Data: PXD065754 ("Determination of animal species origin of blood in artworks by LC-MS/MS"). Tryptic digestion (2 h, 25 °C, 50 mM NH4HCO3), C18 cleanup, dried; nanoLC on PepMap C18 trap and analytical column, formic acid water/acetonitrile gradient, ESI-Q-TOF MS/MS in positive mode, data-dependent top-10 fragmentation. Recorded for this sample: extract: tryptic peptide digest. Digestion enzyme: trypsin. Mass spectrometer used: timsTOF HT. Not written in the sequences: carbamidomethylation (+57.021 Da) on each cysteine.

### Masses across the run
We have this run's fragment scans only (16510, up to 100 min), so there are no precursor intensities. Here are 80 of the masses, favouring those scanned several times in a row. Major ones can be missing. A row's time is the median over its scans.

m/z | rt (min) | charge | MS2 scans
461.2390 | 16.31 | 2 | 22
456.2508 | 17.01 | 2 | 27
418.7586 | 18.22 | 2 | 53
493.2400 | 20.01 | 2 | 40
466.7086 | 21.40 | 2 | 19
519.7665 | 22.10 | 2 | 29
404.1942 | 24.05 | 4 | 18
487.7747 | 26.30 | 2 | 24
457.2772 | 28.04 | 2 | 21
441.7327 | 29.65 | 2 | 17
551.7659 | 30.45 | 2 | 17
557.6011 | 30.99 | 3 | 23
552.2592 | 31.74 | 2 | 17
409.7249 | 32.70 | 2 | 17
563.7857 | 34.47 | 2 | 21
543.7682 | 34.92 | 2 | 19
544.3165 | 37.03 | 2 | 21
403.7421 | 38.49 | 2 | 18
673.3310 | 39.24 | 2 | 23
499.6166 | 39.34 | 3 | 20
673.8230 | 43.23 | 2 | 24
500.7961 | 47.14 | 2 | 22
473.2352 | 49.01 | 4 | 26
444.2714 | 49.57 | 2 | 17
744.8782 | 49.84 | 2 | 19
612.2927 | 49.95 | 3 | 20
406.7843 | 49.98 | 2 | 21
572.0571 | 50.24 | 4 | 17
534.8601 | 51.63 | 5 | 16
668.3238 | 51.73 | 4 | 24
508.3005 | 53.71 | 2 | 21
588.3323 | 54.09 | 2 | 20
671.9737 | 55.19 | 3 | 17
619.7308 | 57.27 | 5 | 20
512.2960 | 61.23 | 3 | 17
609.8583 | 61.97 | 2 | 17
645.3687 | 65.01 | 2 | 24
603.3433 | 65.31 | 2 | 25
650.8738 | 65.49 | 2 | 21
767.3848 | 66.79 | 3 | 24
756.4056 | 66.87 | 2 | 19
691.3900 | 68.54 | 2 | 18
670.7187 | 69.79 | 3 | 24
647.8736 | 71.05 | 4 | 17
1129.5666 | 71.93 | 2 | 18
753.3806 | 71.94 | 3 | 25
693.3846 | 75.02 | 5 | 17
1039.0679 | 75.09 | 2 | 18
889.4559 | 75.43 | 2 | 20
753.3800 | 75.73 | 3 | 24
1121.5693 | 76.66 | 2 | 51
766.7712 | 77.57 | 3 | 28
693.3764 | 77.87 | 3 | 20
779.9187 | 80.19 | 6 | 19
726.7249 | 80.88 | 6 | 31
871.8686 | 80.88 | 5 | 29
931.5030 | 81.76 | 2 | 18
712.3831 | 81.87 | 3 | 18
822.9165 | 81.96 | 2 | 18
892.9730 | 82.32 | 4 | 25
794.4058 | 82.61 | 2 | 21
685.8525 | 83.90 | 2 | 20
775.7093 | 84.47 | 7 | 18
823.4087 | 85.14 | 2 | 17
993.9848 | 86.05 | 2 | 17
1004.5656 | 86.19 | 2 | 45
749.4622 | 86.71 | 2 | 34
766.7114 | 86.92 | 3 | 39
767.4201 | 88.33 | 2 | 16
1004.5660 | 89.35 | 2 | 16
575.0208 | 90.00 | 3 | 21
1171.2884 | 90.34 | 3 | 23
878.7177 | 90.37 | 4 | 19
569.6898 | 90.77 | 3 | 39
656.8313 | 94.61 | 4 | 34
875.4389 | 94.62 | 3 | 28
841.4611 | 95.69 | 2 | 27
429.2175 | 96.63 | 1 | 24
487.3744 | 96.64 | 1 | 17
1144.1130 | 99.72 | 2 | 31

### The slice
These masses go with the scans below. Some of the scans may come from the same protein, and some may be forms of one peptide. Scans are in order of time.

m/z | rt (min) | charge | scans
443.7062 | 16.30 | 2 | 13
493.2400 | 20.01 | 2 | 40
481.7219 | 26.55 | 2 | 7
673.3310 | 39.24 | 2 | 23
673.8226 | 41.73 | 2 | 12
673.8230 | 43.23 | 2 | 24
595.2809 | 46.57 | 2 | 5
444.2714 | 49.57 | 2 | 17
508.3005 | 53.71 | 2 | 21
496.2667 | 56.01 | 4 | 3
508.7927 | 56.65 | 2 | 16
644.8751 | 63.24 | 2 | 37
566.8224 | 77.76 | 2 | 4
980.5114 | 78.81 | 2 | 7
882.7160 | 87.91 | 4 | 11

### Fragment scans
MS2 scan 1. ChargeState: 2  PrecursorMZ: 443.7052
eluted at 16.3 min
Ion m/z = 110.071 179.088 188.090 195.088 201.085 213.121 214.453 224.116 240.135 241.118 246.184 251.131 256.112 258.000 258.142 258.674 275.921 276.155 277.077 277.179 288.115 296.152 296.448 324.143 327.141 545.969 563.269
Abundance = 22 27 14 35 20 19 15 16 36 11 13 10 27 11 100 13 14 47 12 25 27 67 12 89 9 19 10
Peptide: unknown

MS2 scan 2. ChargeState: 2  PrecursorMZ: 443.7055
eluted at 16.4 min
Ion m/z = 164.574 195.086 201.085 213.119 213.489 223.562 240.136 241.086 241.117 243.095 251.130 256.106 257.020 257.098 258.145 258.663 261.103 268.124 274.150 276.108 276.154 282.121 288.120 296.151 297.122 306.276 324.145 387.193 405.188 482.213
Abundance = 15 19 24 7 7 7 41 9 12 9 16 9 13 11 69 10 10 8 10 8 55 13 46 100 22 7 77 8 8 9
Peptide: HWSAEEK - probable
Protein: Hemoglobin beta A subunit (HBB, C7EM11) (or a close relative)
Assigned peaks:
* 201.085 = int. AE
* 258.145 = y2-H2O
* 276.154 = y2
* 288.120 = int. SAE
* 296.151 = a2
* 297.122 = b5-H2O^2
* 324.145 = b2
* 387.193 = y3-H2O
* 482.213 = b4

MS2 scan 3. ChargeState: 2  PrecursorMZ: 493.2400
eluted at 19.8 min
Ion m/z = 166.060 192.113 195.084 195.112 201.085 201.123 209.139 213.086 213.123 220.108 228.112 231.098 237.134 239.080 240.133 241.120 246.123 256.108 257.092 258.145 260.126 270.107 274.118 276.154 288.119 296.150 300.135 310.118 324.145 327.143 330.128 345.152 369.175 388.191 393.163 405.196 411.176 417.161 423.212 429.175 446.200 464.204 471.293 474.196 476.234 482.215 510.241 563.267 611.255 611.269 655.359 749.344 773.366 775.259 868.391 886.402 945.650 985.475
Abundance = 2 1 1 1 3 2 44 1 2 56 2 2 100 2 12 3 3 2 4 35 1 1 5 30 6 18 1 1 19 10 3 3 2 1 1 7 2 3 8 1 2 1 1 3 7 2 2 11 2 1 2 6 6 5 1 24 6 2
Peptide: VHWSAEEK - confident
Protein: Hemoglobin beta A subunit (HBB, C7EM11) (or a close relative)
Assigned peaks:
* 201.085 = int. AE
* 209.139 = a2
* 237.134 = b2
* 246.123 = int. WS-CO
* 256.108 = int. WS-H2O
* 258.145 = y2-H2O
* 270.107 = int. SAE-H2O
* 274.118 = int. WS
* 276.154 = y2
* 288.119 = int. SAE
* 296.150 = int. HW-CO
* 324.145 = int. HW
* 327.143 = int. WSA-H2O
* 330.128 = int. AEE
* 345.152 = int. WSA
* 405.196 = y3
* 411.176 = b7-H2O^2
* 417.161 = int. SAEE
* 423.212 = b3
* 474.196 = int. WSAE
* 476.234 = y4
* 482.215 = int. HWSA
* 510.241 = b4
* 563.267 = y5
* 749.344 = y6
* 868.391 = y7-H2O
* 886.402 = y7
* 985.475 = parent

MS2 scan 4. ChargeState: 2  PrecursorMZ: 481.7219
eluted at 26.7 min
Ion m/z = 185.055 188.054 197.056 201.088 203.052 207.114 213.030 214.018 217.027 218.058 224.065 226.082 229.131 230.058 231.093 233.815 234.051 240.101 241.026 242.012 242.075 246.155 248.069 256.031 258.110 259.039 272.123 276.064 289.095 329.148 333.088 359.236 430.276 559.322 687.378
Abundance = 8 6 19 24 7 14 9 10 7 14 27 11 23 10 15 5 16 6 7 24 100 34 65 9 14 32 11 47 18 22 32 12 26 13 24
Peptide: DCGAEALAR - confident
Protein: Hemoglobin beta A subunit (HBB, C7EM11) (or a close relative)
Assigned peaks:
* 229.131 = y2-NH3
* 246.155 = y2
* 248.069 = a2
* 258.110 = int. GAE
* 272.123 = int. AEA
* 276.064 = b2
* 289.095 = int. CGA
* 333.088 = b3
* 359.236 = y3
* 430.276 = y4
* 559.322 = y5
* 687.378 = y7

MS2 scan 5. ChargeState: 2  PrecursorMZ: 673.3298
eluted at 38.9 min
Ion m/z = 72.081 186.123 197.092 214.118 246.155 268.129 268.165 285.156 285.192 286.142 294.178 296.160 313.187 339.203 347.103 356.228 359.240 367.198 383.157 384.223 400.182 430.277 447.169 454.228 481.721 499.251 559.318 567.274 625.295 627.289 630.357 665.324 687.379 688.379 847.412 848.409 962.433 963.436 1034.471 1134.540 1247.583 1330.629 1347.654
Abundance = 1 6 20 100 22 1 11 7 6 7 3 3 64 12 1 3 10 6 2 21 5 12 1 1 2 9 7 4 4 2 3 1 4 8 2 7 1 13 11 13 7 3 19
Relative to scan 4, this peptide measures about 383.22 Da heavier. Recurring here: that scan's y2, y3, y4, y5 and y7.
Peptide: VNVADCGAEALAR - confident
Protein: Hemoglobin beta A subunit (HBB, C7EM11) (or a close relative)
Assigned peaks:
* 72.081 = imm V
* 186.123 = a2
* 197.092 = b2-NH3
* 214.118 = b2
* 246.155 = y2
* 285.156 = int. NVA
* 285.192 = a3
* 286.142 = int. VAD
* 296.160 = b3-NH3
* 313.187 = b3
* 347.103 = int. ADC
* 356.228 = a4
* 359.240 = y3
* 367.198 = b4-NH3
* 384.223 = b4
* 400.182 = int. NVAD
* 430.277 = y4
* 481.721 = y9^2
* 499.251 = b5
* 559.318 = y5
* 630.357 = y6
* 687.379 = y7
* 847.412 = y8
* 962.433 = y9

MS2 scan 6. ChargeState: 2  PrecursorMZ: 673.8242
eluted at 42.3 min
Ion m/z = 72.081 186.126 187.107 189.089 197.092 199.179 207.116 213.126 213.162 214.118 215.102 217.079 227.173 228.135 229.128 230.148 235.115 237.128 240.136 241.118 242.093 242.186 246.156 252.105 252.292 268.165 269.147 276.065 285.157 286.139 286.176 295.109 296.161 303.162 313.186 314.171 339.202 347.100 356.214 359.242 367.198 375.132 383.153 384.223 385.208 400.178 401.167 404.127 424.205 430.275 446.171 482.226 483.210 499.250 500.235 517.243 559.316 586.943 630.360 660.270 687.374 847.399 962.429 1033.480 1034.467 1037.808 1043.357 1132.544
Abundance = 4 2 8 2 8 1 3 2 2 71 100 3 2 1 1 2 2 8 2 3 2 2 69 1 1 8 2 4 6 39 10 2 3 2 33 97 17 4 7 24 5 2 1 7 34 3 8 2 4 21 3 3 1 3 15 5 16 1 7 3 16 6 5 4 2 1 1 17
Against scan 5, the neutral mass is about 0.99 Da heavier. Recurring here: scan 5's y2, y3, y4, y5, y6, y7, y8 and y9. Shifted by that mass: that scan's b2 to 215.102, b3 to 314.171, b4 to 385.208, b5 to 500.235.
Peptide: VN[Deamidated]VADCGAEALAR - confident
Protein: Hemoglobin beta A subunit (HBB, C7EM11) (or a close relative)
Assigned peaks:
* 72.081 = imm V
* 187.107 = a2
* 197.092 = b2-H2O
* 215.102 = b2
* 229.128 = y2-NH3
* 246.156 = y2
* 276.065 = int. DC
* 286.139 = int. N[Deamidated]VA
* 286.176 = a3
* 296.161 = b3-H2O
* 314.171 = b3
* 347.100 = int. ADC
* 359.242 = y3
* 367.198 = b4-H2O
* 385.208 = b4
* 401.167 = int. N[Deamidated]VAD
* 424.205 = y8^2
* 430.275 = y4
* 446.171 = int. VADC
* 482.226 = b5-H2O
* 483.210 = b5-NH3
* 500.235 = b5
* 517.243 = y10^2
* 559.316 = y5
* 630.360 = y6
* 660.270 = b6
* 687.374 = y7
* 847.399 = y8
* 962.429 = y9
* 1033.480 = y10
* 1132.544 = y11

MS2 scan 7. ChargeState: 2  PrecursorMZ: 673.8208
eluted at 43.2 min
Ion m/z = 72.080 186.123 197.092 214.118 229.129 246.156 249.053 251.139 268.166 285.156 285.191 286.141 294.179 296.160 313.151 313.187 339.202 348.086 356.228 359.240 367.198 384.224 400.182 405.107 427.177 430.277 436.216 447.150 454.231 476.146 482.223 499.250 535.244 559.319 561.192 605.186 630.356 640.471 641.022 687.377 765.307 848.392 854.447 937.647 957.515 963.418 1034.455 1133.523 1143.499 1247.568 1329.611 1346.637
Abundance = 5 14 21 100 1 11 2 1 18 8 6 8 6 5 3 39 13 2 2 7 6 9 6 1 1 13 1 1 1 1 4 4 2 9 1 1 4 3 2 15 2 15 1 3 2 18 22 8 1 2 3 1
Peptide: no confident match

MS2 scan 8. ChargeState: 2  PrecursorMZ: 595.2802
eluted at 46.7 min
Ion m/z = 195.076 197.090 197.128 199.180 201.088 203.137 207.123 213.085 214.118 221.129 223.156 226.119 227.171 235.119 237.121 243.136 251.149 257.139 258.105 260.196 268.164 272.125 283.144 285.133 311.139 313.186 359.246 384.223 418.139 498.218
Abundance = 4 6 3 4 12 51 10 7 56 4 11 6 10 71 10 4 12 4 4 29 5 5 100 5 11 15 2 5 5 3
Compared with scan 5, the neutral mass is about 156.10 Da lighter. The peaks in common include that scan's b2, b3 and b4. Shifted by that mass: scan 5's y3 to 203.137 (y2 here).
Peptide: VNVADCGAEALA - possible
Protein: Hemoglobin beta A subunit (HBB, C7EM11) (or a close relative), if the peptide is right
Assigned peaks:
* 197.090 = b2-NH3
* 203.137 = y2
* 214.118 = b2
* 272.125 = int. AEA
* 313.186 = b3
* 384.223 = b4
* 418.139 = int. CGAE

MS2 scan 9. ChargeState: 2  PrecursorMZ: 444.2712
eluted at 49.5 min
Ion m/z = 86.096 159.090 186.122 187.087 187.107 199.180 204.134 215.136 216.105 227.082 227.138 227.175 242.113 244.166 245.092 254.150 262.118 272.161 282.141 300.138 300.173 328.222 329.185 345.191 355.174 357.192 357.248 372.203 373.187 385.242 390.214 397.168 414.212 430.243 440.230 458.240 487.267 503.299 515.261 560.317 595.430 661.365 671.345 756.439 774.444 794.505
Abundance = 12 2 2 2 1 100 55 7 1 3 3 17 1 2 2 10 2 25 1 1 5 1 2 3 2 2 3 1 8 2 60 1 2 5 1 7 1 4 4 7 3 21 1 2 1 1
Peptide: LITGLWGK - confident
Protein: Hemoglobin beta A subunit (HBB, C7EM11) (or a close relative)
Assigned peaks:
* 86.096 = imm L/I
* 159.090 = imm W
* 186.122 = y2-H2O
* 187.107 = y2-NH3
* 199.180 = a2
* 204.134 = y2
* 215.136 = int. IT
* 227.175 = b2
* 254.150 = int. ITG-H2O
* 272.161 = int. ITG
* 328.222 = b3
* 357.192 = int. GLW
* 357.248 = a4
* 372.203 = y3-H2O
* 373.187 = y3-NH3
* 385.242 = b4
* 390.214 = y3
* 414.212 = int. GLWG
* 458.240 = int. TGLW
* 503.299 = y4
* 560.317 = y5
* 661.365 = y6
* 756.439 = y7-H2O
* 774.444 = y7

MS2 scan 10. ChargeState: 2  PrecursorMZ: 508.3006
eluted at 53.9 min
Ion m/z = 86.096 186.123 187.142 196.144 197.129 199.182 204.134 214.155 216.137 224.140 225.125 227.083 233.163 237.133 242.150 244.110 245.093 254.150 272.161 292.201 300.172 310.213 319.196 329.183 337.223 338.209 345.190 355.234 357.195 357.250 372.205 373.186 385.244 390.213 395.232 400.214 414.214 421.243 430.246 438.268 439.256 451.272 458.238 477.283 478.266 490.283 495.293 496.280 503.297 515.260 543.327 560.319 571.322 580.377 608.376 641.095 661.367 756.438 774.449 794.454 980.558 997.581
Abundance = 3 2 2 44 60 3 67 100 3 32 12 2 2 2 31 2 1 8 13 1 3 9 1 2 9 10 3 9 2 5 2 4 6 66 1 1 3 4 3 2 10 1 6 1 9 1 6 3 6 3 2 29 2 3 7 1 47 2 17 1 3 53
Relative to scan 9, the neutral mass is about 128.06 Da heavier. Shared peaks include that scan's y2, y3, y4, y5, y6 and y7. Moved by the same mass: scan 9's b2 to 355.234 (b3 here).
Peptide: QLITGLWGK - confident
Protein: Hemoglobin beta A subunit (HBB, C7EM11) (or a close relative)
Assigned peaks:
* 86.096 = imm L/I
* 186.123 = y2-H2O
* 204.134 = y2
* 214.155 = a2
* 224.140 = b2-H2O
* 225.125 = b2-NH3
* 242.150 = b2
* 244.110 = int. WG
* 254.150 = int. ITG-H2O
* 272.161 = int. ITG
* 300.172 = int. LW
* 337.223 = b3-H2O
* 338.209 = b3-NH3
* 355.234 = b3
* 372.205 = y3-H2O
* 373.186 = y3-NH3
* 385.244 = int. LITG
* 390.213 = y3
* 414.214 = int. GLWG
* 438.268 = b4-H2O
* 439.256 = b4-NH3
* 458.238 = int. TGLW
* 495.293 = b5-H2O
* 496.280 = b5-NH3
* 503.297 = y4
* 560.319 = y5
* 608.376 = b6-H2O
* 661.367 = y6
* 756.438 = y7-H2O
* 774.449 = y7
* 794.454 = b7-H2O

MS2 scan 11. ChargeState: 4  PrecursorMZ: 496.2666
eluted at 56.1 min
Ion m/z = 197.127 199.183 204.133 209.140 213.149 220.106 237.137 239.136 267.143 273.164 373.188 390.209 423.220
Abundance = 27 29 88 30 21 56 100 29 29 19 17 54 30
Peptide: VHWSAEEKQLITGLWGK - possible
Protein: Hemoglobin beta A subunit (HBB, C7EM11) (or a close relative), if the peptide is right
Assigned peaks:
* 204.133 = y2
* 209.140 = a2
* 237.137 = b2
* 373.188 = y3-NH3
* 390.209 = y3
* 423.220 = b3

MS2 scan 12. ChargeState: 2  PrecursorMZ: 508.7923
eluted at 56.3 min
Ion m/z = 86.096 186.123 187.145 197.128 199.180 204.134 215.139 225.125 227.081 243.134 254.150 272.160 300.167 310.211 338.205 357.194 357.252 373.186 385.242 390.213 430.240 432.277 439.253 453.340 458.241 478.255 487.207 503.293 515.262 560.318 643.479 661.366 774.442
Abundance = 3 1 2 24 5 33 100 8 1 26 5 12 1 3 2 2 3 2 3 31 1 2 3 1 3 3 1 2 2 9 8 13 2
Relative to scan 10, the neutral mass is about 0.98 Da heavier. Recurring here: that scan's y2, y3, y4, y5, y6 and y7. Shifted by that mass: that scan's b2 to 243.134.
Peptide: Q[Deamidated]LITGLWGK - confident
Protein: Hemoglobin beta A subunit (HBB, C7EM11) (or a close relative)
Assigned peaks:
* 86.096 = imm L/I
* 186.123 = y2-H2O
* 204.134 = y2
* 215.139 = a2
* 225.125 = b2-H2O
* 243.134 = b2
* 254.150 = int. ITG-H2O
* 272.160 = int. ITG
* 338.205 = b3-H2O
* 357.194 = int. GLW
* 373.186 = y3-NH3
* 385.242 = int. LITG
* 390.213 = y3
* 439.253 = b4-H2O
* 458.241 = int. TGLW
* 503.293 = y4
* 560.318 = y5
* 661.366 = y6
* 774.442 = y7

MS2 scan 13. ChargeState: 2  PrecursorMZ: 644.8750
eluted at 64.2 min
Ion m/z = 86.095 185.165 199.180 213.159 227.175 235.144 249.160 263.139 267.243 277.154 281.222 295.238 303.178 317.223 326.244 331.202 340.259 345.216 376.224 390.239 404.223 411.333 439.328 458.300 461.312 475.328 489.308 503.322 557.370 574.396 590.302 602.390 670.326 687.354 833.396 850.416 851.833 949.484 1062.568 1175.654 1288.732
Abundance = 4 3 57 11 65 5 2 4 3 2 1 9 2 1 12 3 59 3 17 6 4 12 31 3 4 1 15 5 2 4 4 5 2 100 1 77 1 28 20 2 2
Peptide: LLIVYPWTQR - confident
Protein: Hemoglobin beta A subunit (HBB, C7EM11) (or a close relative)
Assigned peaks:
* 86.095 = imm L/I
* 185.165 = int. IV-CO
* 199.180 = a2
* 213.159 = int. IV
* 227.175 = b2
* 235.144 = int. VY-CO
* 263.139 = int. VY
* 303.178 = y2
* 326.244 = int. LIV
* 340.259 = b3
* 376.224 = int. IVY
* 404.223 = y3
* 411.333 = a4
* 439.328 = b4
* 489.308 = int. LIVY
* 574.396 = a5
* 590.302 = y4
* 602.390 = b5
* 670.326 = y5-NH3
* 687.354 = y5
* 833.396 = y6-NH3
* 850.416 = y6
* 949.484 = y7
* 1062.568 = y8
* 1175.654 = y9
* 1288.732 = parent

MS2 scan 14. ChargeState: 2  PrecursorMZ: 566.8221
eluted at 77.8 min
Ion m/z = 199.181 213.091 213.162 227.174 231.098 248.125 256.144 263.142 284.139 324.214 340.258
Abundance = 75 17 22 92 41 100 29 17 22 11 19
Peptide: LLIVYPWTQ - possible
Protein: Hemoglobin beta A subunit (HBB, C7EM11) (or a close relative), if the peptide is right
Assigned peaks:
* 199.181 = a2
* 213.162 = int. IV
* 227.174 = b2
* 231.098 = y2-NH3
* 248.125 = y2
* 256.144 = int. PW-CO
* 284.139 = int. PW
* 340.258 = b3

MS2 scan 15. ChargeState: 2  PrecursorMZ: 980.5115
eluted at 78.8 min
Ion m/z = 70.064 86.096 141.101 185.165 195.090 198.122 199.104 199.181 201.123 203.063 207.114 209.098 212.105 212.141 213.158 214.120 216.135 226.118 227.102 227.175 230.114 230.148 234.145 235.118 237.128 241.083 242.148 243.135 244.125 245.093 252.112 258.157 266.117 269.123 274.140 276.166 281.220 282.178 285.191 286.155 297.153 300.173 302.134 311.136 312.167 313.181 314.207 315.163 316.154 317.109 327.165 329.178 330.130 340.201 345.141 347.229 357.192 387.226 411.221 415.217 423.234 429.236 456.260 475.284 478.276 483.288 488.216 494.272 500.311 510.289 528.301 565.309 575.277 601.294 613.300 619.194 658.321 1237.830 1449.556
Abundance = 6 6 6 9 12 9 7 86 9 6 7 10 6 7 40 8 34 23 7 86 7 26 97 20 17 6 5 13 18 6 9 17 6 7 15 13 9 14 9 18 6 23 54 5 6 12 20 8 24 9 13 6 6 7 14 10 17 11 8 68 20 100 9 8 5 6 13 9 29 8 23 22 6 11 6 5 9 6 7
Peptide: LISDVWGIEGPIDAAFTR - probable
Protein: Vitronectin (VTN, A0A8B9ETJ2)
Assigned peaks:
* 70.064 = imm P
* 86.096 = imm L/I
* 199.181 = a2
* 227.175 = b2
* 258.157 = y2-H2O
* 276.166 = y2
* 302.134 = int. SDV
* 314.207 = b3
* 357.192 = int. WGI
* 411.221 = b4-H2O
* 415.217 = int. ISDV
* 423.234 = y3
* 429.236 = b4
* 456.260 = int. VWGI
* 488.216 = int. SDVW
* 494.272 = y4
* 500.311 = a5
* 510.289 = b5-H2O
* 528.301 = b5
* 565.309 = y5

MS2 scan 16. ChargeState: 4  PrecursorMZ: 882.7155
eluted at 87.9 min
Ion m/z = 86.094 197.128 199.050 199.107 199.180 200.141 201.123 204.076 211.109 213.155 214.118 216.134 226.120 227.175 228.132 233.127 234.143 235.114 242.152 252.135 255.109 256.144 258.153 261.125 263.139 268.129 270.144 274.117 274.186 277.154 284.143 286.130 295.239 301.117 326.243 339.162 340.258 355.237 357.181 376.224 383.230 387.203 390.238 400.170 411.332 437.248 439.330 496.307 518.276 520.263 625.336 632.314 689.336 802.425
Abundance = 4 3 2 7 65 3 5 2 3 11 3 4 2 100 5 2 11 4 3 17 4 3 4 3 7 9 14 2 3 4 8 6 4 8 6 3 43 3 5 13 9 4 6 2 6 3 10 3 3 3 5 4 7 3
Compared with scan 13, this peptide measures about 2239.10 Da heavier. Shared peaks include scan 13's b2, b3 and b4.
Peptide: LLIVYPWTQRFFSSFGNLSSPTAILGNPM[Oxidation]VR - probable
Protein: Hemoglobin beta A subunit (HBB, C7EM11) (or a close relative)
Assigned peaks:
* 86.094 = imm L/I
* 199.107 = int. PT
* 199.180 = a2
* 200.141 = int. NL-CO
* 201.123 = int. LS
* 227.175 = b2
* 228.132 = int. NL
* 233.127 = int. YP-CO
* 252.135 = int. PTA-H2O
* 261.125 = int. YP
* 263.139 = int. VY
* 270.144 = int. PTA
* 274.186 = y2
* 326.243 = int. LIV
* 340.258 = b3
* 376.224 = int. IVY
* 383.230 = int. PTAI
* 411.332 = a4
* 439.330 = b4
* 518.276 = y4
* 625.336 = y6-CH4SO
* 632.314 = y5
* 689.336 = y6
* 802.425 = y7

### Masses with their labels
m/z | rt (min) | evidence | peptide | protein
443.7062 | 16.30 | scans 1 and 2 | HWSAEEK | HBB (or a close relative)
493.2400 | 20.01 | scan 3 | VHWSAEEK | HBB (or a close relative)
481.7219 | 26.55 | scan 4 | DCGAEALAR | HBB (or a close relative)
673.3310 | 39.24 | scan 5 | VNVADCGAEALAR | HBB (or a close relative)
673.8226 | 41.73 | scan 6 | VN[Deamidated]VADCGAEALAR | HBB (or a close relative)
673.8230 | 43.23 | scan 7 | unassigned | -
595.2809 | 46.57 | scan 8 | VNVADCGAEALA (uncertain) | HBB (or a close relative), if the peptide is right
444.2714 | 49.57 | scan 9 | LITGLWGK | HBB (or a close relative)
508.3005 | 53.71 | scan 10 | QLITGLWGK | HBB (or a close relative)
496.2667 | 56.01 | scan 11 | VHWSAEEKQLITGLWGK (uncertain) | HBB (or a close relative), if the peptide is right
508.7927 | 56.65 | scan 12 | Q[Deamidated]LITGLWGK | HBB (or a close relative)
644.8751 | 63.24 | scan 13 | LLIVYPWTQR | HBB (or a close relative)
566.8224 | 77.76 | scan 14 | LLIVYPWTQ (only a guess) | HBB (or a close relative), if the peptide is right
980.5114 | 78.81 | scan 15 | LISDVWGIEGPIDAAFTR | VTN
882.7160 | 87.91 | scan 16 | LLIVYPWTQRFFSSFGNLSSPTAILGNPM[Oxidation]VR | HBB (or a close relative)

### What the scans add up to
- Scans 2, 3, 4, 5, 6, 9, 10, 12, 13 and 16: 8 peptides of Hemoglobin beta A subunit (HBB, C7EM11). These scans cover residues 2-62 of its 147 residues. 3 of the peptides could also come from a close relative. Scans 8, 11 and 14 may belong here too.